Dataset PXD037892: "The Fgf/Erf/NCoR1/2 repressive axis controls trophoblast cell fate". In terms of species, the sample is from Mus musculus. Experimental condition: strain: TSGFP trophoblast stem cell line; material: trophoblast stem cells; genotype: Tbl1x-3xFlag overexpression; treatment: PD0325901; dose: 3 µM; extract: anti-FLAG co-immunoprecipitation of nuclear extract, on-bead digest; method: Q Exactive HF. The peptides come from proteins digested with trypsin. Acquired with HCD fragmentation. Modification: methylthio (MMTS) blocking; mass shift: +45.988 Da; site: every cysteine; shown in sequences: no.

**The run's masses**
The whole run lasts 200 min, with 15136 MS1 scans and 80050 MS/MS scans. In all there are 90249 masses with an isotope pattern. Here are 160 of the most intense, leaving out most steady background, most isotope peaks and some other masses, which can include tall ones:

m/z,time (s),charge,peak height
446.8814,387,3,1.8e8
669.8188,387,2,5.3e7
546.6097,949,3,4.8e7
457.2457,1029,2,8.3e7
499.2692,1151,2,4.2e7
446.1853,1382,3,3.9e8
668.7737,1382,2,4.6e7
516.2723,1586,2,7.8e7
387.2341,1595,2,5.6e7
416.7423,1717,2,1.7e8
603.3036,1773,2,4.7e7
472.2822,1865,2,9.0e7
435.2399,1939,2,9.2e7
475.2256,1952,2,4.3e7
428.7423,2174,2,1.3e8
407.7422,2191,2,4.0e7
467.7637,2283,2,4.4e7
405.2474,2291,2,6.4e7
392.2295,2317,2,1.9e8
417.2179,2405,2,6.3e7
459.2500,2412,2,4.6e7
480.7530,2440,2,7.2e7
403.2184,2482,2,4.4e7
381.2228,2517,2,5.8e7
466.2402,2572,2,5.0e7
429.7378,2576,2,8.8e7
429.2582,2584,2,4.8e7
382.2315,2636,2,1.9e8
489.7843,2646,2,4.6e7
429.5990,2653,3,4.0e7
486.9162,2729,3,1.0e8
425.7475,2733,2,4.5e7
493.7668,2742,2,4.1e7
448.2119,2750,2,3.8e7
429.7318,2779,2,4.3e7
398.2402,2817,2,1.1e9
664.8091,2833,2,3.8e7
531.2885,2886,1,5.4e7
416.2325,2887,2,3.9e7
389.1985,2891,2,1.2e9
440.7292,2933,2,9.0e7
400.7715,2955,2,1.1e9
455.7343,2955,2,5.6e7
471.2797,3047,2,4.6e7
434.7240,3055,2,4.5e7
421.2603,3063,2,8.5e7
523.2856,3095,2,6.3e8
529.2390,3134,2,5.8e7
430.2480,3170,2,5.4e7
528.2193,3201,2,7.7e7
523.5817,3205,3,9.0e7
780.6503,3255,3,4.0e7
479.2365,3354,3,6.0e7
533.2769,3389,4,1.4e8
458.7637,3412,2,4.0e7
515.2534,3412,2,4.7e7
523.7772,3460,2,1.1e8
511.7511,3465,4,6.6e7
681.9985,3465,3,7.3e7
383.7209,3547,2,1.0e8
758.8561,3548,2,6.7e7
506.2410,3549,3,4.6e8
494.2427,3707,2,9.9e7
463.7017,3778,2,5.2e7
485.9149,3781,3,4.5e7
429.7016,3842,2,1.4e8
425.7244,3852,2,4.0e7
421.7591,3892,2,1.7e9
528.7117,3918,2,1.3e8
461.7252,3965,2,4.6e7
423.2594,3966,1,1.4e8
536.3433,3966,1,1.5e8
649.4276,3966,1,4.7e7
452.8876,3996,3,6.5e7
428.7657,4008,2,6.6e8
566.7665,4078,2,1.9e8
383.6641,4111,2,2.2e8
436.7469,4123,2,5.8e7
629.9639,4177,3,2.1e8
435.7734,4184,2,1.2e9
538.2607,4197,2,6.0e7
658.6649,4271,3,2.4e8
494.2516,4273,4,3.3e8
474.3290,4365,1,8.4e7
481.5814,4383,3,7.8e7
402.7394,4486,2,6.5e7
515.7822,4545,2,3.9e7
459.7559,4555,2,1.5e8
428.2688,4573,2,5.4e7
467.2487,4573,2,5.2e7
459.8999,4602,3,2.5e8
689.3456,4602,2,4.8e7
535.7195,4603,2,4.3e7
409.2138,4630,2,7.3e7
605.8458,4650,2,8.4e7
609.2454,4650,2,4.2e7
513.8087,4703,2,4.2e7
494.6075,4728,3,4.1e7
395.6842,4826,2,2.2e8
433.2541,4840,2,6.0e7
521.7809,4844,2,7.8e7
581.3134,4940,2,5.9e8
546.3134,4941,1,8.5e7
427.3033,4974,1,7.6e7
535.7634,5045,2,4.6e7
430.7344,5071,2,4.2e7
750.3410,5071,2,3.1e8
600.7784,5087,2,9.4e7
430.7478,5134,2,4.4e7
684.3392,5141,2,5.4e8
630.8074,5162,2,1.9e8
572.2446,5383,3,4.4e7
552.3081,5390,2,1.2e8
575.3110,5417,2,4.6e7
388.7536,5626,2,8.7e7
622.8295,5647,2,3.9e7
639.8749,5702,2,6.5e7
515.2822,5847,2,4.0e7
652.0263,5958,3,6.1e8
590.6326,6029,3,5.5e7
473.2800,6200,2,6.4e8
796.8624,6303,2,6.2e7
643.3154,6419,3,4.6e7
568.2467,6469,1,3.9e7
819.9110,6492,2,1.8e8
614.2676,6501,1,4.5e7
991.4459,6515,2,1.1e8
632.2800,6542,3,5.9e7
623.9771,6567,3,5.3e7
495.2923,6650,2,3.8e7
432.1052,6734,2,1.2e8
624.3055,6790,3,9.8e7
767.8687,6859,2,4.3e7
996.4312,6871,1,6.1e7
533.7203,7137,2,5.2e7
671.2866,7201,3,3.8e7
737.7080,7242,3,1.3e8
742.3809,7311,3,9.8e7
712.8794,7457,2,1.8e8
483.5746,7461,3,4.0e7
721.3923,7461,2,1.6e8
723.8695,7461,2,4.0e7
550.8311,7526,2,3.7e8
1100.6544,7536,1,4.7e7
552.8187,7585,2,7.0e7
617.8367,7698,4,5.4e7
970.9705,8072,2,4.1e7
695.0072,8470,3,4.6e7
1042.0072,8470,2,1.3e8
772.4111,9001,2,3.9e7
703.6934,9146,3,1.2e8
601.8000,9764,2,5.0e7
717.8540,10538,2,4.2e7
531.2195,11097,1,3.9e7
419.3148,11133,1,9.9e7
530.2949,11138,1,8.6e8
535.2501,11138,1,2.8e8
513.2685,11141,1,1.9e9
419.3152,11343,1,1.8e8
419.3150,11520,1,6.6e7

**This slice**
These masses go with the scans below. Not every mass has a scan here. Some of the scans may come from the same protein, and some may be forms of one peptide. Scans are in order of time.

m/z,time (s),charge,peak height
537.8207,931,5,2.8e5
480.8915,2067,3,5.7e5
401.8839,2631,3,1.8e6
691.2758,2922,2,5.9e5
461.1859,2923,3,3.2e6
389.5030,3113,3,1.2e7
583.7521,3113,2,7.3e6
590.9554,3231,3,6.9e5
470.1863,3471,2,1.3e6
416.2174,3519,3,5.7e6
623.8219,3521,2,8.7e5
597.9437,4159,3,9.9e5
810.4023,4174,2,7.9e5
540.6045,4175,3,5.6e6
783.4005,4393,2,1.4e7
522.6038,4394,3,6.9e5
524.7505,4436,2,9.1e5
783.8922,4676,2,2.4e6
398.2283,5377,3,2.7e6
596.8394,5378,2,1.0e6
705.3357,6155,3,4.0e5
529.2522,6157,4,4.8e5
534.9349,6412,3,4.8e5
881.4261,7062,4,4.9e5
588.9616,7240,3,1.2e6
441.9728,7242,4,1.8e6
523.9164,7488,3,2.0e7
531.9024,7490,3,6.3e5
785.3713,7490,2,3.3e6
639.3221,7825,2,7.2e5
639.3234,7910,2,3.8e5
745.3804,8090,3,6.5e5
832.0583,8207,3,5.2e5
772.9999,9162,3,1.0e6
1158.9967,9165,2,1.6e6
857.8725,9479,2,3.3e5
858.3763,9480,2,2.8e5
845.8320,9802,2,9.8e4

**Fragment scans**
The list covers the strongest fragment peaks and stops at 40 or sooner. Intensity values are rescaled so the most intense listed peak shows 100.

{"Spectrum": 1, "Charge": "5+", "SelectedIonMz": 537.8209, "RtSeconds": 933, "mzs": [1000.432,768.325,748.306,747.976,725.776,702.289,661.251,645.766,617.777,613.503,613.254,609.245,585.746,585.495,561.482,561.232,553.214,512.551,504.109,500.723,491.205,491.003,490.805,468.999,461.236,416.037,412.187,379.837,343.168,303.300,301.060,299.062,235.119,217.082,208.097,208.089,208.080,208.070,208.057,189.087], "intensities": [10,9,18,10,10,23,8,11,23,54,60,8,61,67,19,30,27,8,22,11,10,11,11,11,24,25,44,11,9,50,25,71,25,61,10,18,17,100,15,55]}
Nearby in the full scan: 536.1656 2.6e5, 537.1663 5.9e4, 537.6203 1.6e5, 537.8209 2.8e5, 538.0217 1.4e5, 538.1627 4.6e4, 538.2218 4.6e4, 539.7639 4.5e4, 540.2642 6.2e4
What each peak is: 461.236 is y4, 343.168 is y6++, 1000.432 is y9, 500.723 is y9++, 379.837 is y10+++, 617.777 is y11++, 412.187 is y11+++, 768.325 is y14++, 512.551 is y14+++, 702.289 is y19+++, 747.976 is y20+++, 217.082 is b2, 661.251 is b12++, 725.776 is b13++, 189.087 is a2, 748.306 is y20+++ isotope
Matches:
1. SEEPHSEESHGDEPHGEESHGQEK picked at isotope +1 (good)
Protein: Paternally-expressed gene 3 protein (Peg3, Q3URU2)

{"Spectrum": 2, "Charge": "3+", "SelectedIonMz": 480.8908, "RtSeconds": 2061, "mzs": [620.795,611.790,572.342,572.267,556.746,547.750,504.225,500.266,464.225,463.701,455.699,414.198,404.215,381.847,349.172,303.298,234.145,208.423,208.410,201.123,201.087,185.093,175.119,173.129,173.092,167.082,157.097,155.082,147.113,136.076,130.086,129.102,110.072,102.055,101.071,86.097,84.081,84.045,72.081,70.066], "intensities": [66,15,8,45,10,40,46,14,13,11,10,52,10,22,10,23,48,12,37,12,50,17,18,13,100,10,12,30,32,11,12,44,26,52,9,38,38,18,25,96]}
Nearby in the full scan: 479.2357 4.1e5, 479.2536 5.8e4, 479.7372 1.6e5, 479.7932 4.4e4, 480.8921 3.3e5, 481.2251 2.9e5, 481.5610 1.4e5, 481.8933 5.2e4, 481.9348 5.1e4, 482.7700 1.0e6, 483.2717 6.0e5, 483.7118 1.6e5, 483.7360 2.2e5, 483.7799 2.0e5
What each peak is: 147.113 is y1, 234.145 is y2, 349.172 is y3, 572.267 is y11++, 381.847 is y11+++, 620.795 is y12++, 414.198 is y12+++, 201.087 is b2, 129.102 is y1-H2O, 130.086 is y1-NH3, 611.790 is y12-H2O++, 173.092 is a2, 157.097 is internal PS-CO, 167.082 is internal PS-H2O, 173.129 is internal SL-CO, 185.093 is internal PS, 201.123 is internal SL, 70.066 is P immonium, 84.045 is E-H2O immonium, 84.081 is K-NH3 immonium, 86.097 is L/I immonium, 102.055 is E immonium, 110.072 is H immonium
Matches:
1. AEPPSLSGESHDSK (good)
Protein: Paternally-expressed gene 3 protein (Peg3, Q3URU2)

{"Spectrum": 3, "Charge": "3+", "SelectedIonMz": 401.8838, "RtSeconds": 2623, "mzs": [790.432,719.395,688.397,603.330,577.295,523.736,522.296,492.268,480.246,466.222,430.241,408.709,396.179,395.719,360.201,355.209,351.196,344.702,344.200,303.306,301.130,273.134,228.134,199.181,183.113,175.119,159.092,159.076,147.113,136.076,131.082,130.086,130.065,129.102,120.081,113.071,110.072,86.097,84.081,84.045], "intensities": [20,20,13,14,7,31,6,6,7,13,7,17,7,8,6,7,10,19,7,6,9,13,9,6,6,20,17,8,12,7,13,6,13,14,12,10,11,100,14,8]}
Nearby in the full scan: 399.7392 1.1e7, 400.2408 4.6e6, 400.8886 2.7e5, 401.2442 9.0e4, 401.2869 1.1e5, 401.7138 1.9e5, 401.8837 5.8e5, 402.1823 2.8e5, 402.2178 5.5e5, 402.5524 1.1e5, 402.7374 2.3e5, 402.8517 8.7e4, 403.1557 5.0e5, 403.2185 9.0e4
What each peak is: 147.113 is y1, 355.209 is y3, 492.268 is y4, 719.395 is y7, 360.201 is y7++, 790.432 is y8, 395.719 is y8++, 228.134 is b2, 129.102 is y1-H2O, 130.086 is y1-NH3, 480.246 is y9-NH3++, 273.134 is internal NW-CO, 301.130 is internal NW, 84.081 is K-NH3 immonium, 86.097 is L/I immonium, 110.072 is H immonium, 159.092 is W immonium
Matches:
1. INWAGGLHHAK (firm)
Protein: Histone deacetylase 3 (Hdac3, O88895)

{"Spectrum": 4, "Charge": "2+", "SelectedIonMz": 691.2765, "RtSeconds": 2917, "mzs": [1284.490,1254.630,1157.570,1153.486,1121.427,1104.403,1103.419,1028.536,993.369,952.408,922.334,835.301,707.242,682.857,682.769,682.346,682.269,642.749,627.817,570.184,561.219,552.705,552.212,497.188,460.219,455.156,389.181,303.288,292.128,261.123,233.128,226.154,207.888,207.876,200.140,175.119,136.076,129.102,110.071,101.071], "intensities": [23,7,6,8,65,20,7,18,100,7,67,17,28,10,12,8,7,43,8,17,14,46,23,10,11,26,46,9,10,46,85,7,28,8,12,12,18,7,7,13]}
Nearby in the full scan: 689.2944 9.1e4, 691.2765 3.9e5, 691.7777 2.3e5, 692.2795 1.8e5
What each peak is: 175.119 is y1, 455.156 is y3, 570.184 is y4, 707.242 is y5, 835.301 is y6, 922.334 is y7, 993.369 is y8, 497.188 is y8++, 1121.427 is y9, 561.219 is y9++, 1284.490 is y10, 642.749 is y10++, 261.123 is b2, 389.181 is b3, 460.219 is b4, 1103.419 is y9-H2O, 1104.403 is y9-NH3, 552.212 is y9-H2O++, 552.705 is y9-NH3++, 233.128 is a2, 682.269 is p-H2O++, 682.769 is p-NH3++, 292.128 is internal YQ, 101.071 is Q immonium, 110.071 is H immonium, 136.076 is Y immonium
Matches:
1. PYQASQHDMCR (firm)
Protein: Histone deacetylase 3 (Hdac3, O88895)

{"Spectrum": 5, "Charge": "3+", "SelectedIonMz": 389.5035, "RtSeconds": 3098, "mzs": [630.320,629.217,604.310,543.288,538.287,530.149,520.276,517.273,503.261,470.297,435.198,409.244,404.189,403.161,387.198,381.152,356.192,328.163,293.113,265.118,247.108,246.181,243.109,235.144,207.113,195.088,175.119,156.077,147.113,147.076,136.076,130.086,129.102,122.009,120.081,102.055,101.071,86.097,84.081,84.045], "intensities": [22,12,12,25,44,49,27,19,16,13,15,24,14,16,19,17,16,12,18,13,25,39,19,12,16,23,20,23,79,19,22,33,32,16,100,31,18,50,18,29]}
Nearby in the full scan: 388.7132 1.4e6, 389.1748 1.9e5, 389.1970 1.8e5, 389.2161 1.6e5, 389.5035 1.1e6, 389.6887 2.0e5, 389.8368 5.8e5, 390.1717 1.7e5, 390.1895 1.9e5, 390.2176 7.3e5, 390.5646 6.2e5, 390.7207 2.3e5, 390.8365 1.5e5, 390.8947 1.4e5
What each peak is: 147.113 is y1, 246.181 is y2, 409.244 is y3, 538.287 is y4, 195.088 is b2, 381.152 is b4, 530.149 is b5, 629.217 is b6, 129.102 is y1-H2O, 130.086 is y1-NH3, 520.276 is y4-H2O, 84.045 is E-H2O immonium, 84.081 is K-NH3 immonium, 102.055 is E immonium, 136.076 is Y immonium
Matches:
1. GHGECVEYVK (firm)
Protein: Histone deacetylase 3 (Hdac3, O88895)

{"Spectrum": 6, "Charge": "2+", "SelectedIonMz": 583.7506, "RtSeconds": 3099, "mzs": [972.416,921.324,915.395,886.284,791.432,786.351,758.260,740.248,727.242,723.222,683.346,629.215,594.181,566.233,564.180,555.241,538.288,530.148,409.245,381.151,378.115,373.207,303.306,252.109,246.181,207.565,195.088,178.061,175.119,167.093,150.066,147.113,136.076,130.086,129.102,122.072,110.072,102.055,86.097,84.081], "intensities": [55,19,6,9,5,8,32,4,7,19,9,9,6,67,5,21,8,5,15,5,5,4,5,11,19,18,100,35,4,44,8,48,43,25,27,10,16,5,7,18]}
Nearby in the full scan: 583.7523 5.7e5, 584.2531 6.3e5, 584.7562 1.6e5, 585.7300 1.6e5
The same neutral mass as scan 5, at another charge and at about the same time. Shared peaks include that scan's b2, b4, b5, b6, y1, y2, y3 and y4.
What each peak is: 147.113 is y1, 246.181 is y2, 409.245 is y3, 538.288 is y4, 786.351 is y6, 915.395 is y7, 972.416 is y8, 555.241 is y9++, 195.088 is b2, 252.109 is b3, 381.151 is b4, 530.148 is b5, 629.215 is b6, 758.260 is b7, 921.324 is b8, 129.102 is y1-H2O, 130.086 is y1-NH3, 740.248 is b7-H2O, 167.093 is a2, 378.115 is internal ECV, 84.081 is K-NH3 immonium, 102.055 is E immonium, 110.072 is H immonium, 136.076 is Y immonium
Matches:
1. GHGECVEYVK (firm)
Protein: Histone deacetylase 3 (Hdac3, O88895)

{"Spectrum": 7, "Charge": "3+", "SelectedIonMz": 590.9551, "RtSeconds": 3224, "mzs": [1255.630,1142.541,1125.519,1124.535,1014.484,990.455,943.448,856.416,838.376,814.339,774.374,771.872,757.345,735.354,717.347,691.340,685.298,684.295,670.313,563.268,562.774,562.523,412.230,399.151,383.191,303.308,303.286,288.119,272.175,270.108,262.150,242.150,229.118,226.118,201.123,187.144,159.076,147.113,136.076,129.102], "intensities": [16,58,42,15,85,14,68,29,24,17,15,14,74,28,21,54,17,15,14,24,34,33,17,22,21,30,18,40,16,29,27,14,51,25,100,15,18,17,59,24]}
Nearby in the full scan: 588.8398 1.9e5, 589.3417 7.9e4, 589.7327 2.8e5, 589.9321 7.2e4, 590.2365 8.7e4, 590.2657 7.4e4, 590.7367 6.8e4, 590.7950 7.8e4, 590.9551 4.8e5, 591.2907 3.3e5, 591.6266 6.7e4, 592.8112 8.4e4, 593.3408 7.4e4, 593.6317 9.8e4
What each peak is: 147.113 is y1, 412.230 is y3, 670.313 is y5, 757.345 is y6, 856.416 is y7, 943.448 is y8, 1014.484 is y9, 1142.541 is y10, 1255.630 is y11, 771.872 is y14++, 229.118 is b2, 129.102 is y1-H2O, 1124.535 is y10-H2O, 1125.519 is y10-NH3, 562.774 is y10-H2O++, 201.123 is a2, 159.076 is internal AS, 242.150 is internal IQ, 270.108 is internal DAT-H2O, 288.119 is internal DAT
Matches:
1. VEDATIQASVSEEHQK (firm)
Protein: Paternally-expressed gene 3 protein (Peg3, Q3URU2)

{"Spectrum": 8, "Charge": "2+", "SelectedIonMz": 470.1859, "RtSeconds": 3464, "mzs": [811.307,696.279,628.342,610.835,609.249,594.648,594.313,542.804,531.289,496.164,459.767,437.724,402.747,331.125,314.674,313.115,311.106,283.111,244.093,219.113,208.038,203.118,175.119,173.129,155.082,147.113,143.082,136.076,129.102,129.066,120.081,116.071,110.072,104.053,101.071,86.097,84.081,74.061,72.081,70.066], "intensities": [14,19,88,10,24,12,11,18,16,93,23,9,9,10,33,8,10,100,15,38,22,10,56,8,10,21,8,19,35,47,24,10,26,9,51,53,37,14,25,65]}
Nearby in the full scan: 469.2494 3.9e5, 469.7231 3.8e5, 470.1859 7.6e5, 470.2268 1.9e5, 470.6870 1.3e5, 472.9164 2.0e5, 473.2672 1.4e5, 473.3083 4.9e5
What each peak is: 175.119 is y1, 496.164 is y4, 609.249 is y5, 696.279 is y6, 811.307 is y7, 129.066 is b2, 244.093 is b3, 331.125 is b4, 313.115 is b4-H2O, 101.071 is a2, 86.097 is L/I immonium
Matches:
1. GADSLGCDR (firm)
Protein: Histone deacetylase 3 (Hdac3, O88895)

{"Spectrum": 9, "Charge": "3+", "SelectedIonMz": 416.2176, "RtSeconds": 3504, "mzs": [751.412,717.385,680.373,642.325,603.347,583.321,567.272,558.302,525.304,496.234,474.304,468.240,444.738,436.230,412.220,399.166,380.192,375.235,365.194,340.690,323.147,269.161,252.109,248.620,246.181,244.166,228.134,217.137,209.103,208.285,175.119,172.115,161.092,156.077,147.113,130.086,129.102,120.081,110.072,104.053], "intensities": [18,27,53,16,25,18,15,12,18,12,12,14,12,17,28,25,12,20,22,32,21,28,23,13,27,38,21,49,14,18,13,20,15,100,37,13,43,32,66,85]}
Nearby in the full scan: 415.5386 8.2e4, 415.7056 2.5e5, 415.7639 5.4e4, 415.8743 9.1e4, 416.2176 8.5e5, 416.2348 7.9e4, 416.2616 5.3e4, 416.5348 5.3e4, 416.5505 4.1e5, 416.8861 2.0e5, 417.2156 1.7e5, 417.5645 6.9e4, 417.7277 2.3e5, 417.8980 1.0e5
What each peak is: 156.077 is y1, 269.161 is y2, 583.321 is y5, 680.373 is y6, 340.690 is y6++, 751.412 is y7, 444.738 is y8++, 558.302 is y10++, 496.234 is b4, 248.620 is b4++, 567.272 is b5, 380.192 is y3-NH3, 217.137 is a2, 468.240 is a4, 209.103 is internal HA, 228.134 is internal LN, 252.109 is internal NH, 323.147 is internal NHA, 365.194 is internal LNH, 412.220 is internal PSVQ, 436.230 is internal LNHA, 525.304 is internal PSVQI, 104.053 is M immonium, 110.072 is H immonium
Matches:
1. MLNHAPSVQIH (firm)
Protein: Histone deacetylase 3 (Hdac3, O88895)

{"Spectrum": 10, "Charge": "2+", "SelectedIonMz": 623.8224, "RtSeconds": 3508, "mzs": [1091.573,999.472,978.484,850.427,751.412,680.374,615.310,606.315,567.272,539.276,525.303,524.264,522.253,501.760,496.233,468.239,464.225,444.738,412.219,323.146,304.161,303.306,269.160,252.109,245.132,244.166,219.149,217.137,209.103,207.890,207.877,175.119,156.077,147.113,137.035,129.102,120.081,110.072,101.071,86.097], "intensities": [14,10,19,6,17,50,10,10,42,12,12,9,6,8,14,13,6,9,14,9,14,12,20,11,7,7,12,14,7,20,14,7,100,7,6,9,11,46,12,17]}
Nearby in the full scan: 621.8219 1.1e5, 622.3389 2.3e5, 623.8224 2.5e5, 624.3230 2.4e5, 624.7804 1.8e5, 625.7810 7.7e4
Same neutral mass as scan 9, at another charge and at about the same time. The peaks in common include scan 9's b4, b5, y1, y2, y6, y7 and y8++.
What each peak is: 156.077 is y1, 269.160 is y2, 680.374 is y6, 751.412 is y7, 444.738 is y8++, 501.760 is y9++, 245.132 is b2, 496.233 is b4, 567.272 is b5, 850.427 is b8, 978.484 is b9, 1091.573 is b10, 217.137 is a2, 468.239 is a4, 539.276 is a5, 615.310 is p-NH3++, 209.103 is internal HA, 252.109 is internal NH, 323.146 is internal NHA, 412.219 is internal PSVQ, 525.303 is internal PSVQI, 86.097 is L/I immonium, 101.071 is Q immonium, 110.072 is H immonium
Matches:
1. MLNHAPSVQIH (firm)
Protein: Histone deacetylase 3 (Hdac3, O88895)

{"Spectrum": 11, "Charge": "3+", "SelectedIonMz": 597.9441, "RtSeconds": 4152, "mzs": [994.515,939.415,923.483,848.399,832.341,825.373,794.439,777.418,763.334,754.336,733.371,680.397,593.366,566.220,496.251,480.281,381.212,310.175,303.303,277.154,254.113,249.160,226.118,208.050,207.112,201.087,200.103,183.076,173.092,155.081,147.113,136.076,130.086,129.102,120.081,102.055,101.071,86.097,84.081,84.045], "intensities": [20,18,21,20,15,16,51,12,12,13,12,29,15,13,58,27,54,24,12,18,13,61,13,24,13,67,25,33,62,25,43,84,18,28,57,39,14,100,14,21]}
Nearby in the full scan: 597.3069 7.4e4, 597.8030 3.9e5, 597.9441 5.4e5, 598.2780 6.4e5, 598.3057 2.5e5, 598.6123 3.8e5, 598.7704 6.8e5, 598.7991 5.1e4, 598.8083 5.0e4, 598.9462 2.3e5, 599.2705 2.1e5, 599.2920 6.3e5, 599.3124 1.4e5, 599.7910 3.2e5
What each peak is: 147.113 is y1, 200.103 is y3++, 496.251 is y4, 754.336 is y6, 825.373 is y7, 939.415 is y8, 277.154 is b2, 129.102 is y1-H2O, 130.086 is y1-NH3, 249.160 is a2, 84.045 is E-H2O immonium, 84.081 is K-NH3 immonium, 86.097 is L/I immonium, 101.071 is Q immonium, 102.055 is E immonium, 120.081 is F immonium, 136.076 is Y immonium
Matches:
1. IYAQETFNAEEPHDK (firm)
Protein: Paternally-expressed gene 3 protein (Peg3, Q3URU2)
Likely also present: EAAENSLVAYK/2 at m/z 597.80, with 201.087 is b2, 310.175 is y2, 381.212 is y3, 480.281 is y4, 593.366 is y5, 680.397 is y6, 794.439 is y7, 923.483 is y8, 994.515 is y9

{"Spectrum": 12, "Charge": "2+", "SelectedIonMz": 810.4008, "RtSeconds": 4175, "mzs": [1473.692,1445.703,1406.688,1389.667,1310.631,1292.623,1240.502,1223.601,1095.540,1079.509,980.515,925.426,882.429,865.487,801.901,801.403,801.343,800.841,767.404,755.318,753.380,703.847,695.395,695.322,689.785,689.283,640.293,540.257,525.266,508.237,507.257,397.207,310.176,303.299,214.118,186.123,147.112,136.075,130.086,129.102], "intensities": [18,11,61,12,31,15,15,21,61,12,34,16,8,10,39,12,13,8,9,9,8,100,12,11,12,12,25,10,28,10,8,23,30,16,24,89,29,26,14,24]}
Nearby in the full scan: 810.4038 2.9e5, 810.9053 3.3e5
What each peak is: 147.112 is y1, 310.176 is y2, 397.207 is y3, 525.266 is y4, 640.293 is y5, 755.318 is y6, 925.426 is y8, 1406.688 is y12, 703.847 is y12++, 753.380 is y13++, 214.118 is b2, 865.487 is b8, 980.515 is b9, 1095.540 is b10, 1223.601 is b11, 1310.631 is b12, 1473.692 is b13, 129.102 is y1-H2O, 130.086 is y1-NH3, 507.257 is y4-H2O, 508.237 is y4-NH3, 1389.667 is y12-NH3, 1292.623 is b12-H2O, 186.123 is a2, 1445.703 is a13, 801.403 is p-H2O++, 136.075 is Y immonium
Matches:
1. NVPLRDGIDDQSYK (firm)
Protein: Histone deacetylase 3 (Hdac3, O88895)

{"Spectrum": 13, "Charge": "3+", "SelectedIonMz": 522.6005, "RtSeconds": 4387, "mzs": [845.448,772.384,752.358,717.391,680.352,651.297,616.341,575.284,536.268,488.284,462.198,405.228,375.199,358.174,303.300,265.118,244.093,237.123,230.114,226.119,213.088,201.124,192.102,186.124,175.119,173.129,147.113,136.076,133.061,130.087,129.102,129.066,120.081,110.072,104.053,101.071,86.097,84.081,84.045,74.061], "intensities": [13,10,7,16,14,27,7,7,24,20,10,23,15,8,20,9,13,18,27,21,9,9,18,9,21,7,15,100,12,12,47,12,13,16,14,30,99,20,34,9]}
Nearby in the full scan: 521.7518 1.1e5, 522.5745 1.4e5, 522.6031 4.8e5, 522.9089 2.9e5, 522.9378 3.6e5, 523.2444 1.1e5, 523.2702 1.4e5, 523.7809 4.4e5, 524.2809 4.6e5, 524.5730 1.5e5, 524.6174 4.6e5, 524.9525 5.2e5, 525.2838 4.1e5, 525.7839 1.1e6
What each peak is: 147.113 is y1, 74.061 is y1++, 375.199 is y3, 488.284 is y4, 616.341 is y5, 717.391 is y6, 845.448 is y8, 265.118 is b2, 129.102 is y1-H2O, 130.087 is y1-NH3, 358.174 is y3-NH3, 462.198 is b5-H2O, 575.284 is b6-H2O, 237.123 is a2, 129.066 is internal GA, 173.129 is internal SL-CO, 201.124 is internal SL, 230.114 is internal TQ, 84.045 is Q-NH3 immonium, 84.081 is K-NH3 immonium, 86.097 is L/I immonium, 101.071 is Q immonium, 136.076 is Y immonium
Matches:
1. YTGASLQGATQLNNK (firm)
Protein: Histone deacetylase 3 (Hdac3, O88895)

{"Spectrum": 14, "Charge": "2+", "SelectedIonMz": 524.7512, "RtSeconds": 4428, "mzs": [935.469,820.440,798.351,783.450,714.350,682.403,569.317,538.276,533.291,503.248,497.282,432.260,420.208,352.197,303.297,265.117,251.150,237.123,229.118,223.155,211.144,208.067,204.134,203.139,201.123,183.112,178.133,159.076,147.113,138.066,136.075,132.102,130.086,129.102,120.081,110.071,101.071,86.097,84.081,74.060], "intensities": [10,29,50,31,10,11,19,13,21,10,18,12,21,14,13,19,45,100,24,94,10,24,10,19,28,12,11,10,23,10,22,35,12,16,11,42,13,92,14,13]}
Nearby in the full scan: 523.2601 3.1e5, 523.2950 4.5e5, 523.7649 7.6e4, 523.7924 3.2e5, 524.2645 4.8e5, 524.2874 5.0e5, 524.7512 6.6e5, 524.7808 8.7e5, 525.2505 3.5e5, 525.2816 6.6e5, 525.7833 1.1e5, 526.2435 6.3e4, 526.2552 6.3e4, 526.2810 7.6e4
What each peak is: 147.113 is y1, 798.351 is y6, 251.150 is b2, 129.102 is y1-H2O, 130.086 is y1-NH3, 223.155 is a2, 503.248 is internal PLYE, 84.081 is K-NH3 immonium, 86.097 is L/I immonium, 110.071 is H immonium, 136.075 is Y immonium
Matches:
1. HIPLYECK (good)
Protein: Paternally-expressed gene 3 protein (Peg3, Q3URU2)

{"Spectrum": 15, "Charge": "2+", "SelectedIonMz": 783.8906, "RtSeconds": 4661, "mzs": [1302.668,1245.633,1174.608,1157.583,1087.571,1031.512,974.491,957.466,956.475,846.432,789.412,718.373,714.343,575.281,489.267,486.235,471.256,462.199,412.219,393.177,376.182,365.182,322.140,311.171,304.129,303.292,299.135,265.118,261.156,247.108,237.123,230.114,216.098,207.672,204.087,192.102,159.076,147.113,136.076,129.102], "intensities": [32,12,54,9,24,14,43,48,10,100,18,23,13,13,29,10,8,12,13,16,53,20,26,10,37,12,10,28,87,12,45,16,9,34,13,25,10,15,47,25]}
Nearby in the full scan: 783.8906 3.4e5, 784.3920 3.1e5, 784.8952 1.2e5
Relative to scan 13, this peptide measures about 0.99 Da heavier. Recurring here: that scan's b2 and y1. Moved by the same mass: that scan's y3 to 376.182, y4 to 489.267, y6 to 718.373, y8 to 846.432.
What each peak is: 147.113 is y1, 261.156 is y2, 376.182 is y3, 489.267 is y4, 718.373 is y6, 789.412 is y7, 846.432 is y8, 974.491 is y9, 1087.571 is y10, 1174.608 is y11, 1245.633 is y12, 1302.668 is y13, 265.118 is b2, 322.140 is b3, 393.177 is b4, 129.102 is y1-H2O, 471.256 is y4-H2O, 956.475 is y9-H2O, 957.466 is y9-NH3, 1157.583 is y11-NH3, 247.108 is b2-H2O, 304.129 is b3-H2O, 462.199 is b5-H2O, 575.281 is b6-H2O, 237.123 is a2, 365.182 is a4, 159.076 is internal TG, 216.098 is internal GAS, 230.114 is internal TQ, 136.076 is Y immonium
Matches:
1. YTGASLQGATQLN[Deamidated]NK (good)
Protein: Histone deacetylase 3 (Hdac3, O88895)

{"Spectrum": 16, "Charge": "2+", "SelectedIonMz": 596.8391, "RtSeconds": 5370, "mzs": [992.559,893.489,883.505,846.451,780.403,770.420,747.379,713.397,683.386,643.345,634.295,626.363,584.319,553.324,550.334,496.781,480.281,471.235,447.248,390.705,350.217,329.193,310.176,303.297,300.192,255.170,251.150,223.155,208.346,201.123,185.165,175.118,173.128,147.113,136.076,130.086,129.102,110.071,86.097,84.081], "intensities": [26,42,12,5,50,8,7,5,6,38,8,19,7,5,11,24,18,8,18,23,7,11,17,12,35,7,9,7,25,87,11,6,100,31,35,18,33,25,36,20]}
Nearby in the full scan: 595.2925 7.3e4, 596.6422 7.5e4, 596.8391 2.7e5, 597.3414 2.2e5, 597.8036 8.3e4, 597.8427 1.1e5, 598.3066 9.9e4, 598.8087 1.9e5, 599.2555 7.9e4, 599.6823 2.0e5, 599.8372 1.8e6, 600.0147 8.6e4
What each peak is: 147.113 is y1, 310.176 is y2, 480.281 is y4, 643.345 is y5, 780.403 is y6, 390.705 is y6++, 893.489 is y7, 447.248 is y7++, 992.559 is y8, 496.781 is y8++, 553.324 is y9++, 201.123 is b2, 300.192 is b3, 550.334 is b5, 713.397 is b6, 770.420 is b7, 883.505 is b8, 129.102 is y1-H2O, 130.086 is y1-NH3, 173.128 is a2, 223.155 is internal LH-CO, 251.150 is internal LH, 350.217 is internal VLH, 471.235 is internal LHYG, 84.081 is K-NH3 immonium, 86.097 is L/I immonium, 110.071 is H immonium, 136.076 is Y immonium
Matches:
1. SLVLHYGLYK (firm)
Protein: Histone deacetylase 3 (Hdac3, O88895)

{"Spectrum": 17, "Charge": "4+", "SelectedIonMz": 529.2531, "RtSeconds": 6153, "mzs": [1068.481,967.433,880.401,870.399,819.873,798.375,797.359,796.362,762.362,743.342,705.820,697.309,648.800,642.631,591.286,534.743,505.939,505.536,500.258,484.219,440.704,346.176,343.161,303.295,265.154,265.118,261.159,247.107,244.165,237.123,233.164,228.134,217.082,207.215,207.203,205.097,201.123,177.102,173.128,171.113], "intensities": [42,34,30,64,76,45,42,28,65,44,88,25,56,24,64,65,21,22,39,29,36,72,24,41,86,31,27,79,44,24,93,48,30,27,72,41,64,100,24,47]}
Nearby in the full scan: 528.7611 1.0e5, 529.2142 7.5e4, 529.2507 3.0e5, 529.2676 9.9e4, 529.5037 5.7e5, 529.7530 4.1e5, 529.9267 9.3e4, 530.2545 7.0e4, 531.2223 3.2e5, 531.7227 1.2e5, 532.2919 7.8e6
What each peak is: 500.258 is y4, 743.342 is y6, 880.401 is y7, 440.704 is y7++, 967.433 is y8, 484.219 is y8++, 1068.481 is y9, 534.743 is y9++, 648.800 is y11++, 705.820 is y12++, 762.362 is y13++, 819.873 is y14++, 870.399 is y15++, 171.113 is b2, 228.134 is b3, 697.309 is y12-NH3++, 177.102 is internal GF-CO, 205.097 is internal GF, 217.082 is internal TD, 343.161 is internal DLN
Matches:
1. GLGFTDLNDLTSHQDTHSR (firm)
Protein: Paternally-expressed gene 3 protein (Peg3, Q3URU2)

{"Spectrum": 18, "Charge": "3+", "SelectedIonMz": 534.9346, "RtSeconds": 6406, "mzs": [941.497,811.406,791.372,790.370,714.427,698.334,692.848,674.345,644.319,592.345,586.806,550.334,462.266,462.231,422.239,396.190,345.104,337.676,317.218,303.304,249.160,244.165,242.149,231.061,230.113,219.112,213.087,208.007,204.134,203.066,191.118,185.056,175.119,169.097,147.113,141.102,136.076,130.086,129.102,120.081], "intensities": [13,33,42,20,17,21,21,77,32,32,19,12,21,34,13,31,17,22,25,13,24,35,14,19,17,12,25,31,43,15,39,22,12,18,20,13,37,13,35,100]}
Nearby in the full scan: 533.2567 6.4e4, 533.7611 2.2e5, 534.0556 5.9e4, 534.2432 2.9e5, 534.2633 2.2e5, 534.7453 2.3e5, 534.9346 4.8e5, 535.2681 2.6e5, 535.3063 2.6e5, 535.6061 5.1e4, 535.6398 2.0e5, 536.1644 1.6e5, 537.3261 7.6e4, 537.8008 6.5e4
What each peak is: 175.119 is y1, 462.266 is y4, 674.345 is y6, 337.676 is y6++, 811.406 is y7, 586.806 is y10++, 644.319 is y11++, 692.848 is y12++, 462.231 is y12+++, 219.112 is b2, 191.118 is a2, 120.081 is F immonium
Matches:
1. FAPDFTLHPDVSTR (firm)
Protein: Histone deacetylase 3 (Hdac3, O88895)

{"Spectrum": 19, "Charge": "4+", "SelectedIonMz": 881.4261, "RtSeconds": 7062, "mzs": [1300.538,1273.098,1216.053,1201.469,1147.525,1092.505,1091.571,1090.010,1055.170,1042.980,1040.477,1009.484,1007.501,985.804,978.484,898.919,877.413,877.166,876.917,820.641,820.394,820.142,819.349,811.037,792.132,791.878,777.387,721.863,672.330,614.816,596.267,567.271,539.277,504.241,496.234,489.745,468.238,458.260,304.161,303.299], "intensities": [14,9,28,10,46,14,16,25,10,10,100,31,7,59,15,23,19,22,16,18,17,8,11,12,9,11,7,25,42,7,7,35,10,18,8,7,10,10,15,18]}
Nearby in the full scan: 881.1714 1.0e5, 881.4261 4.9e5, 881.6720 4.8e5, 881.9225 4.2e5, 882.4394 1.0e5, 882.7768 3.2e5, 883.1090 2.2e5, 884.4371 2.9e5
What each peak is: 304.161 is y2, 504.241 is y4, 819.349 is y7, 596.267 is y10++, 898.919 is y15++, 1040.477 is y18++, 1090.010 is y19++, 1147.525 is y20++, 1216.053 is y21++, 811.037 is y21+++, 985.804 is y26+++, 1009.484 is y27+++, 1055.170 is y28+++, 820.142 is y29++++, 496.234 is b4, 567.271 is b5, 978.484 is b9, 489.745 is b9++, 1091.571 is b10, 614.816 is b11++, 672.330 is b12++, 721.863 is b13++, 468.238 is a4, 539.277 is a5, 876.917 is p-NH3++++, 820.394 is y29++++ isotope, 820.641 is y29++++ 2nd isotope, 877.166 is p-NH3++++ isotope, 877.413 is p-NH3++++ 2nd isotope
Matches:
1. MLNHAPSVQIHDVPADLLTYDRTDEADAEER picked at isotope +1 (good)
Protein: Histone deacetylase 3 (Hdac3, O88895)

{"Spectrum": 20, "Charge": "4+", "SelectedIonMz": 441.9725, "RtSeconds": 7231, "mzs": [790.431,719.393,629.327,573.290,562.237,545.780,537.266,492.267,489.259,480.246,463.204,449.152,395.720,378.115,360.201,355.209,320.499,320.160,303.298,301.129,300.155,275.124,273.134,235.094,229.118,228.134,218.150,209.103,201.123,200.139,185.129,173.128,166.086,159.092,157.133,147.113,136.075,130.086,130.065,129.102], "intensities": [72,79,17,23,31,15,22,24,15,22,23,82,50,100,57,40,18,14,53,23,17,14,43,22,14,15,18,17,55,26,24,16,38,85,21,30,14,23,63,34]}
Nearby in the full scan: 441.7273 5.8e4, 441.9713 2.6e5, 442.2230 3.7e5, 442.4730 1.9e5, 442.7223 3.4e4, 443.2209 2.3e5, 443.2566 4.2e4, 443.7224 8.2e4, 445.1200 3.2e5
Compared with scan 3, this peptide measures about 561.23 Da heavier. Recurring here: that scan's y1, y3, y4, y7, y7++, y8 and y8++.
What each peak is: 147.113 is y1, 218.150 is y2, 355.209 is y3, 492.267 is y4, 719.393 is y7, 360.201 is y7++, 790.431 is y8, 395.720 is y8++, 545.780 is y10++, 378.115 is b3, 562.237 is b5, 129.102 is y1-H2O, 130.086 is y1-NH3, 200.139 is y2-H2O, 201.123 is y2-NH3, 480.246 is y9-NH3++, 537.266 is y10-NH3++, 629.327 is y12-NH3++, 235.094 is a2, 157.133 is internal IA-CO, 185.129 is internal IA, 209.103 is internal HA, 228.134 is internal IN, 229.118 is internal DI, 273.134 is internal NW-CO, 275.124 is internal HH, 300.155 is internal DIA, 301.129 is internal NW, 449.152 is internal CDIA, 159.092 is W immonium
Matches:
1. ICDIAINWAGGLHHAK (firm)
Protein: Histone deacetylase 3 (Hdac3, O88895)

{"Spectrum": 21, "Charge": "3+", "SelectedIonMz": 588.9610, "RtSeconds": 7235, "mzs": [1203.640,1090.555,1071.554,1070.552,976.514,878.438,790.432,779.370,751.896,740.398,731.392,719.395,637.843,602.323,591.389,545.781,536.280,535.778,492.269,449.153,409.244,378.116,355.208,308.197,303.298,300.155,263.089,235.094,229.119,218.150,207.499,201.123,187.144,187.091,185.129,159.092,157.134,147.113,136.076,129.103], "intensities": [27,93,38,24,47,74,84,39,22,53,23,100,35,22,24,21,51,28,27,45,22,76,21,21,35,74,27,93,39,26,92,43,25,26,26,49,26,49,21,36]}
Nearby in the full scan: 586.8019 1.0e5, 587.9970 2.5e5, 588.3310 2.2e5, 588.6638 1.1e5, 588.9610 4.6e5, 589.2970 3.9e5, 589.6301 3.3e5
Same neutral mass as scan 20, at another charge and at about the same time. Recurring here: that scan's b3, y1, y2, y3, y4, y7, y8 and y10++.
What each peak is: 147.113 is y1, 218.150 is y2, 355.208 is y3, 492.269 is y4, 719.395 is y7, 790.432 is y8, 976.514 is y9, 1090.555 is y10, 545.781 is y10++, 1203.640 is y11, 602.323 is y11++, 637.843 is y12++, 751.896 is y14++, 263.089 is b2, 378.116 is b3, 129.103 is y1-H2O, 201.123 is y2-NH3, 235.094 is a2, 157.134 is internal IA-CO, 185.129 is internal IA, 229.119 is internal DI, 300.155 is internal DIA, 449.153 is internal CDIA, 159.092 is W immonium
Matches:
1. ICDIAINWAGGLHHAK (firm)
Protein: Histone deacetylase 3 (Hdac3, O88895)

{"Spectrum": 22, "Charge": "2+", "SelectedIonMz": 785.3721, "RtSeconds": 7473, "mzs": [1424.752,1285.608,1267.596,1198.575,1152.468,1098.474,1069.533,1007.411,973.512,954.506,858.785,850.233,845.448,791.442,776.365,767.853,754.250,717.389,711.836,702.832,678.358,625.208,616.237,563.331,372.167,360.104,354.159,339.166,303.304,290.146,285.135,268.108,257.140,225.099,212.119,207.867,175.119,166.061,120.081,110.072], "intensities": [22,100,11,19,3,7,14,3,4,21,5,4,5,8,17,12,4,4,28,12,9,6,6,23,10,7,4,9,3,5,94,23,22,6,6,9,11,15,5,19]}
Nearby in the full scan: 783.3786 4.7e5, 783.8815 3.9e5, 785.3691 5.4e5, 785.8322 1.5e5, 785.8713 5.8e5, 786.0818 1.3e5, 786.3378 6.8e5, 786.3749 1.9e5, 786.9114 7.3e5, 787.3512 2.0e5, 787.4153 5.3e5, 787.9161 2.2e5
What each peak is: 175.119 is y1, 563.331 is y4, 678.358 is y5, 791.442 is y6, 954.506 is y7, 1069.533 is y8, 1198.575 is y9, 1285.608 is y10, 711.836 is y11++, 285.135 is b2, 372.167 is b3, 616.237 is b5, 1007.411 is b8, 1267.596 is y10-H2O, 702.832 is y11-H2O++, 354.159 is b3-H2O, 257.140 is a2, 776.365 is p-H2O++, 225.099 is internal HS, 110.072 is H immonium, 120.081 is F immonium
Matches:
1. FHSEDYIDFLQR (firm)
Protein: Histone deacetylase 3 (Hdac3, O88895)

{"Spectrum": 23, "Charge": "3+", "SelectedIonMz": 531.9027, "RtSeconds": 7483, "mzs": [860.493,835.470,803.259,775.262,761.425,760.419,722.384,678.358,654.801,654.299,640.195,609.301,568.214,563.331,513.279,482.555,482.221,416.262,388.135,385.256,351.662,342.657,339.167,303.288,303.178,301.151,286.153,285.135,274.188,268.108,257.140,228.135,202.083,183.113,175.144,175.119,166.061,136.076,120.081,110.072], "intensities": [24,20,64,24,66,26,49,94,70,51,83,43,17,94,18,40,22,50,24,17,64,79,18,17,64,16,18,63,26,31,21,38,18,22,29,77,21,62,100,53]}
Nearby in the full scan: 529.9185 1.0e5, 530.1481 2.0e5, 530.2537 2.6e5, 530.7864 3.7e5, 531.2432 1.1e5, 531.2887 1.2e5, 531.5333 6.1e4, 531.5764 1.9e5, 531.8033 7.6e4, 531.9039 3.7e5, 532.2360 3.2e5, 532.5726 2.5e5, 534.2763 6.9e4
Against scan 22, the neutral mass is about 23.96 Da heavier. The peaks in common include scan 22's b2, y1, y4 and y5. Shifted by that mass: scan 22's b5 to 640.195.
What each peak is: 175.119 is y1, 303.178 is y2, 416.262 is y3, 563.331 is y4, 678.358 is y5, 285.135 is b2, 640.195 is b5, 803.259 is b6, 286.153 is y2-NH3, 257.140 is a2, 775.262 is a6, 110.072 is H immonium, 120.081 is F immonium, 136.076 is Y immonium
Matches:
1. FHSEDYIDFLQR and an aluminium ion in place of three protons (+23.958 Da), position not fixed by the fragments (good)
Protein: Histone deacetylase 3 (Hdac3, O88895)

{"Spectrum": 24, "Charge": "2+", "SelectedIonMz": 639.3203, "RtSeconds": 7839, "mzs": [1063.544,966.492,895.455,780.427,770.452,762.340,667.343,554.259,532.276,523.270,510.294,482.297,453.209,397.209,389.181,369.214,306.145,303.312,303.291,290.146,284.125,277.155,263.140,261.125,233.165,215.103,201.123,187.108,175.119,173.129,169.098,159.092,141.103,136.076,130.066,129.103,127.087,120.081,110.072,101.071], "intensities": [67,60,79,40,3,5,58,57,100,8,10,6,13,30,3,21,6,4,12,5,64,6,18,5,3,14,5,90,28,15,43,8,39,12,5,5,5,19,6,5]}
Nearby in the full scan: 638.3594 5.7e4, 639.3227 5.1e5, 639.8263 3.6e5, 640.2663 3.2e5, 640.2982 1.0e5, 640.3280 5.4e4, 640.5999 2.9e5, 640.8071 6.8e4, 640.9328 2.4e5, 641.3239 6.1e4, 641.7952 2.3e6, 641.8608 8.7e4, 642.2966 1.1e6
What each peak is: 175.119 is y1, 290.146 is y2, 453.209 is y3, 554.259 is y4, 667.343 is y5, 780.427 is y6, 895.455 is y7, 966.492 is y8, 1063.544 is y9, 532.276 is y9++, 215.103 is b2, 523.270 is y9-H2O++, 187.108 is a2, 141.103 is internal PA-CO, 169.098 is internal PA, 284.125 is internal PAD, 397.209 is internal PADL, 510.294 is internal PADLL, 136.076 is Y immonium
Matches:
1. DVPADLLTYDR (firm)
Protein: Histone deacetylase 3 (Hdac3, O88895)

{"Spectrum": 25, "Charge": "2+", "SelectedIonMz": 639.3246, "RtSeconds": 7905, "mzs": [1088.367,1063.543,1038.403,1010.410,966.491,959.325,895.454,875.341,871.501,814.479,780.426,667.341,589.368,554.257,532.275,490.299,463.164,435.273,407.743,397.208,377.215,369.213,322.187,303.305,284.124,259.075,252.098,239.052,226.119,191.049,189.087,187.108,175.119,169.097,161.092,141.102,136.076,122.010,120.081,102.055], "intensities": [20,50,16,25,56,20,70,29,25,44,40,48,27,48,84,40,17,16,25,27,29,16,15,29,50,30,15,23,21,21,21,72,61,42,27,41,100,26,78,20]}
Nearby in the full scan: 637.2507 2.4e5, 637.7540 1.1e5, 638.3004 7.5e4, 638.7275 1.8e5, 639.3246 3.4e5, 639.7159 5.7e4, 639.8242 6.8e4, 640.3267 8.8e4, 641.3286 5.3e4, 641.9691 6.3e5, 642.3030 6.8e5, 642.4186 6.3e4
Same precursor as scan 24. The peaks in common include that scan's y1, y4, y5, y6, y7, y8, y9 and y9++.
What each peak is: 175.119 is y1, 554.257 is y4, 667.341 is y5, 780.426 is y6, 895.454 is y7, 966.491 is y8, 1063.543 is y9, 532.275 is y9++, 187.108 is a2, 141.102 is internal PA-CO, 169.097 is internal PA, 284.124 is internal PAD, 397.208 is internal PADL, 136.076 is Y immonium
Matches:
1. DVPADLLTYDR (firm)
Protein: Histone deacetylase 3 (Hdac3, O88895)

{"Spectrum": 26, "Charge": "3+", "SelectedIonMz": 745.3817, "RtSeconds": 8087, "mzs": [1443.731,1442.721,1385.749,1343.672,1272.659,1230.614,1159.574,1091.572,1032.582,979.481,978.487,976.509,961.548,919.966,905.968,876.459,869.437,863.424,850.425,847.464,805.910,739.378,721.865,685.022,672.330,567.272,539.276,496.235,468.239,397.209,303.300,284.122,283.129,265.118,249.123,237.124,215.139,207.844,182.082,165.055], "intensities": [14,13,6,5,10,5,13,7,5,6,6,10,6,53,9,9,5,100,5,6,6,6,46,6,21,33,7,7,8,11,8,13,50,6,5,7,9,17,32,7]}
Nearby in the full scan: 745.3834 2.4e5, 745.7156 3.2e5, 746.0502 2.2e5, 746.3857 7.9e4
Relative to scan 10, the neutral mass is about 987.49 Da heavier. Shared peaks include scan 10's b4, b5, b8, b9 and b10.
What each peak is: 182.082 is y1, 283.129 is y2, 496.235 is b4, 567.272 is b5, 850.425 is b8, 978.487 is b9, 1091.572 is b10, 672.330 is b12++, 1442.721 is b13, 721.865 is b13++, 805.910 is b15++, 863.424 is b16++, 919.966 is b17++, 976.509 is b18++, 265.118 is y2-H2O, 468.239 is a4, 539.276 is a5, 739.378 is p-H2O+++, 215.139 is internal LT, 284.122 is internal PAD, 397.209 is internal PADL, 979.481 is b9 isotope, 1443.731 is b13 isotope
Matches:
1. MLNHAPSVQIHDVPADLLTY (firm)
Protein: Histone deacetylase 3 (Hdac3, O88895)

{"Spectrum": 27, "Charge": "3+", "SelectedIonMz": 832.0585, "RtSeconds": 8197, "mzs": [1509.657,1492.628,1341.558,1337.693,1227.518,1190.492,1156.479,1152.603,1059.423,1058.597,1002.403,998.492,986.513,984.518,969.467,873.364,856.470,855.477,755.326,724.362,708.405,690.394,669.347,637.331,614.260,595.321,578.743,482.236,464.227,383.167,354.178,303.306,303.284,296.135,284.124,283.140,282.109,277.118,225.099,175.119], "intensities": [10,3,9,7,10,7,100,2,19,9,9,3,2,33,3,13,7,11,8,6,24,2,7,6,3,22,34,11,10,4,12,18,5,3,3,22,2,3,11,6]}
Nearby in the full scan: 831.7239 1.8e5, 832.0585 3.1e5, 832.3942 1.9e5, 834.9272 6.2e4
What each peak is: 175.119 is y1, 637.331 is y5, 724.362 is y6, 873.364 is y7, 1002.403 is y8, 1059.423 is y9, 1156.479 is y10, 578.743 is y10++, 1227.518 is y11, 614.260 is y11++, 1341.558 is y12, 1509.657 is y14, 755.326 is y14++, 225.099 is b2, 296.135 is b3, 383.167 is b4, 482.236 is b5, 595.321 is b6, 708.405 is b7, 855.477 is b8, 984.518 is b9, 1152.603 is b11, 1337.693 is b13, 669.347 is b13++, 1492.628 is y14-NH3, 464.227 is b5-H2O, 690.394 is b7-H2O, 277.118 is internal FE, 283.140 is internal PAN, 284.124 is internal PGE, 354.178 is internal PANA
Matches:
1. SHASVIIFEPANAPGECSGYIER picked at isotope +1 (firm)
Protein: Paternally-expressed gene 3 protein (Peg3, Q3URU2)

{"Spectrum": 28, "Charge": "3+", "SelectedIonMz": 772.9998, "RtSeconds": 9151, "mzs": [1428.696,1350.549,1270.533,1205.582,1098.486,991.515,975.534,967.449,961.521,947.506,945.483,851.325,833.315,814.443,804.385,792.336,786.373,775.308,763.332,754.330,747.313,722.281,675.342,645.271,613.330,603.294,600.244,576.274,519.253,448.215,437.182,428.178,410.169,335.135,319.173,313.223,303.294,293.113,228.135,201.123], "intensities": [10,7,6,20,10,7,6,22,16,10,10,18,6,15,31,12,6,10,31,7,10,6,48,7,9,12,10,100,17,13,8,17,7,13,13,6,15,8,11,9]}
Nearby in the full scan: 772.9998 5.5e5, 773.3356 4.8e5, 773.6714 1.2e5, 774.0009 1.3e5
What each peak is: 319.173 is y3, 448.215 is y4, 519.253 is y5, 576.274 is y6, 675.342 is y7, 804.385 is y8, 967.449 is y9, 1098.486 is y10, 1270.533 is y12, 763.332 is y15++, 335.135 is b3, 645.271 is b5, 792.336 is b6, 1350.549 is b12, 786.373 is y8-H2O, 754.330 is y15-H2O++, 775.308 is b6-NH3, 228.135 is internal VGA, 293.113 is internal YE, 428.178 is internal PGTGD
Matches:
1. YGNYFFPGTGDMYEVGAESGR (firm)
Protein: Histone deacetylase 3 (Hdac3, O88895)

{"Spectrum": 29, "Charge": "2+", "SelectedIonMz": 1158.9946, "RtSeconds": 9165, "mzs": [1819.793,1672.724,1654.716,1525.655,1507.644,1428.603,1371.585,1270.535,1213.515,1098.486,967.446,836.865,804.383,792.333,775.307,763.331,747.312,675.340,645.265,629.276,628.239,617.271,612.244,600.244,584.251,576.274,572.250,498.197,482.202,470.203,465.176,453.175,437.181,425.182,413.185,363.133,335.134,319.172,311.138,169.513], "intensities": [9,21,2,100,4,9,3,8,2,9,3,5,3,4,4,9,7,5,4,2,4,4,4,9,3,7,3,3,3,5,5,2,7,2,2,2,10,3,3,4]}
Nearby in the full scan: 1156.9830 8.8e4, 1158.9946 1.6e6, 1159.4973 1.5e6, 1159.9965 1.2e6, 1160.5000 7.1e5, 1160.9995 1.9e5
Same neutral mass as scan 28, at another charge and at about the same time. Recurring here: scan 28's y3, y6, y7, y8, y9, y10, y12 and y15++.
What each peak is: 319.172 is y3, 576.274 is y6, 675.340 is y7, 804.383 is y8, 967.446 is y9, 1098.486 is y10, 1213.515 is y11, 1270.535 is y12, 1371.585 is y13, 1428.603 is y14, 1525.655 is y15, 763.331 is y15++, 1672.724 is y16, 836.865 is y16++, 1819.793 is y17, 335.134 is b3, 498.197 is b4, 645.265 is b5, 792.333 is b6, 1507.644 is y15-H2O, 1654.716 is y16-H2O, 628.239 is b5-NH3, 775.307 is b6-NH3, 470.203 is a4, 617.271 is a5, 311.138 is internal YF, 425.182 is internal NYF, 482.202 is internal GNYF, 572.250 is internal NYFF
Matches:
1. YGNYFFPGTGDMYEVGAESGR (firm)
Protein: Histone deacetylase 3 (Hdac3, O88895)

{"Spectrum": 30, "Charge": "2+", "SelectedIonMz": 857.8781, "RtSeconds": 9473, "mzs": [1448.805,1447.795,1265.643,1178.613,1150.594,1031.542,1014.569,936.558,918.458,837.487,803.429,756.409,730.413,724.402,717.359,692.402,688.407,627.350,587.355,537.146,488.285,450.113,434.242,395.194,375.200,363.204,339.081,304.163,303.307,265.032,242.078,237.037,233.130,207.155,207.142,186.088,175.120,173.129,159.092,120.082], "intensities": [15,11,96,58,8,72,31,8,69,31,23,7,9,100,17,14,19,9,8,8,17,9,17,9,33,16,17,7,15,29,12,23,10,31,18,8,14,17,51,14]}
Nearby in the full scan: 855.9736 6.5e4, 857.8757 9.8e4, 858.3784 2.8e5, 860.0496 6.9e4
What each peak is: 175.120 is y1, 304.163 is y2, 375.200 is y3, 488.285 is y4, 587.355 is y5, 688.407 is y6, 803.429 is y7, 918.458 is y8, 1031.542 is y9, 1178.613 is y10, 1265.643 is y11, 265.032 is b2, 450.113 is b4, 537.146 is b5, 717.359 is y13-NH3++, 237.037 is a2, 186.088 is internal GQ, 120.082 is F immonium
Matches:
1. DCGQSFLDDTVIAER (firm)
Protein: Paternally-expressed gene 3 protein (Peg3, Q3URU2)

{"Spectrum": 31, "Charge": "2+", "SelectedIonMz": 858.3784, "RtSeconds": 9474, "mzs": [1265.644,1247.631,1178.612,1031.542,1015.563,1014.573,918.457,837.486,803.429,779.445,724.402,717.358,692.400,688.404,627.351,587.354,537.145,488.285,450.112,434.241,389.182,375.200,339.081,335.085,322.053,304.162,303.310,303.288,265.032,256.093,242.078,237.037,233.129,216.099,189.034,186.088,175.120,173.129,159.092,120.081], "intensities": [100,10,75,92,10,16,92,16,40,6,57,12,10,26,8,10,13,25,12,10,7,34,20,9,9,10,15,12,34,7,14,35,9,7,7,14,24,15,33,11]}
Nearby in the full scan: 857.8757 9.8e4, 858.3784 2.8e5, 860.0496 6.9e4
What each peak is: 175.120 is y1, 304.162 is y2, 375.200 is y3, 488.285 is y4, 587.354 is y5, 688.404 is y6, 803.429 is y7, 918.457 is y8, 1031.542 is y9, 1178.612 is y10, 1265.644 is y11, 265.032 is b2, 322.053 is b3, 450.112 is b4, 537.145 is b5, 1247.631 is y11-H2O, 717.358 is y13-NH3++, 237.037 is a2, 186.088 is internal GQ, 216.099 is internal QS, 335.085 is internal CGQ, 120.081 is F immonium
Matches:
1. DCGQSFLDDTVIAER picked at isotope +1 (firm)
Protein: Paternally-expressed gene 3 protein (Peg3, Q3URU2)

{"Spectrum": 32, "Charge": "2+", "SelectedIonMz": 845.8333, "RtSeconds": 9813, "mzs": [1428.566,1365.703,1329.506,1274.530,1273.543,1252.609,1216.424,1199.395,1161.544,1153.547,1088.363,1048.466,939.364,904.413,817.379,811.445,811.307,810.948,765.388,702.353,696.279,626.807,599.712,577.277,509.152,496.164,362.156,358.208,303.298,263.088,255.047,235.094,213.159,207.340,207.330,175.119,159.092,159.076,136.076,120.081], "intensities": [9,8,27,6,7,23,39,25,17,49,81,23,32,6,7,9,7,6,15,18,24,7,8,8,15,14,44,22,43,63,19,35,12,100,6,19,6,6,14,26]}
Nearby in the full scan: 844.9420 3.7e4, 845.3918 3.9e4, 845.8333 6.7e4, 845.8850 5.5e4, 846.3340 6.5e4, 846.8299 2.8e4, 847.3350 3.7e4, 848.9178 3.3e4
Against scan 8, this peptide measures about 751.29 Da heavier. Shared peaks include scan 8's y1, y4, y6 and y7.
What each peak is: 175.119 is y1, 496.164 is y4, 696.279 is y6, 811.307 is y7, 939.364 is y9, 1088.363 is y10, 1216.424 is y11, 1329.506 is y12, 1428.566 is y13, 263.088 is b2, 362.156 is b3, 1199.395 is y11-NH3, 599.712 is y11-H2O++, 235.094 is a2, 213.159 is internal IV
Matches:
1. CIVLQCGADSLGCDR (firm)
Protein: Histone deacetylase 3 (Hdac3, O88895)

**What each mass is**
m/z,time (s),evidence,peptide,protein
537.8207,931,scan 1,SEEPHSEESHGDEPHGEESHGQEK picked at isotope +1,Peg3
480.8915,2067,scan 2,AEPPSLSGESHDSK,Peg3
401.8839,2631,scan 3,INWAGGLHHAK,Hdac3
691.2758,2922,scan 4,PYQASQHDMCR,Hdac3
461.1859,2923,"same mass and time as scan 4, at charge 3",PYQASQHDMCR,Hdac3
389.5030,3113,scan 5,GHGECVEYVK,Hdac3
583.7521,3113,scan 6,GHGECVEYVK,Hdac3
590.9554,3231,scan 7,VEDATIQASVSEEHQK,Peg3
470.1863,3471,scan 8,GADSLGCDR,Hdac3
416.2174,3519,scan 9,MLNHAPSVQIH,Hdac3
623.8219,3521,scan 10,MLNHAPSVQIH,Hdac3
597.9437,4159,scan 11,IYAQETFNAEEPHDK,Peg3
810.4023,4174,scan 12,NVPLRDGIDDQSYK,Hdac3
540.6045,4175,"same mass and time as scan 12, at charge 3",NVPLRDGIDDQSYK,Hdac3
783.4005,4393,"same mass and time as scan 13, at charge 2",YTGASLQGATQLNNK,Hdac3
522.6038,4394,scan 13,YTGASLQGATQLNNK,Hdac3
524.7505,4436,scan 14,HIPLYECK,Peg3
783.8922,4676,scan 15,YTGASLQGATQLN[Deamidated]NK,Hdac3
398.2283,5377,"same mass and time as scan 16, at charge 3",SLVLHYGLYK,Hdac3
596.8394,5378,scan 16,SLVLHYGLYK,Hdac3
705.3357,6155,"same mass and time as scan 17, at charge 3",GLGFTDLNDLTSHQDTHSR,Peg3
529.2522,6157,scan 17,GLGFTDLNDLTSHQDTHSR,Peg3
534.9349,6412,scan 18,FAPDFTLHPDVSTR,Hdac3
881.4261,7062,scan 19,MLNHAPSVQIHDVPADLLTYDRTDEADAEER picked at isotope +1,Hdac3
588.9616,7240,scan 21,ICDIAINWAGGLHHAK,Hdac3
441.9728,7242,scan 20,ICDIAINWAGGLHHAK,Hdac3
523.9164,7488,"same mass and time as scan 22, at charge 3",FHSEDYIDFLQR,Hdac3
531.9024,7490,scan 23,"FHSEDYIDFLQR plus an aluminium ion in place of three protons (+23.958 Da), site not determined",Hdac3
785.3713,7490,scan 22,FHSEDYIDFLQR,Hdac3
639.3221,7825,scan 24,DVPADLLTYDR,Hdac3
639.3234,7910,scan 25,DVPADLLTYDR,Hdac3
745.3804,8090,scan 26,MLNHAPSVQIHDVPADLLTY,Hdac3
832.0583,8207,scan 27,SHASVIIFEPANAPGECSGYIER picked at isotope +1,Peg3
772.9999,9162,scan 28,YGNYFFPGTGDMYEVGAESGR,Hdac3
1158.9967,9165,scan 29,YGNYFFPGTGDMYEVGAESGR,Hdac3
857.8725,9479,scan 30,DCGQSFLDDTVIAER,Peg3
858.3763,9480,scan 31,DCGQSFLDDTVIAER picked at isotope +1,Peg3
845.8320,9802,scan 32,CIVLQCGADSLGCDR,Hdac3

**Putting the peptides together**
- Scans 1, 2, 7, 11, 14, 17, 27, 30 and 31: 8 peptides of Paternally-expressed gene 3 protein (Peg3, Q3URU2). These scans cover residues 784-797, 931-945, 1044-1083, 1097-1115, 1313-1335 and 1509-1531 of its 1571 residues.
- Scans 3, 4, 5, 6, 8, 9, 10, 12, 13, 15, 16, 18, 19, 20, 21, 22, 23, 24, 25, 26, 28, 29 and 32: 16 peptides of Histone deacetylase 3 (Hdac3, O88895). These scans cover residues 34-43, 50-72, 107-137, 195-215, 220-233, 251-265, 275-284, 332-345 and 368-398 of its 428 residues.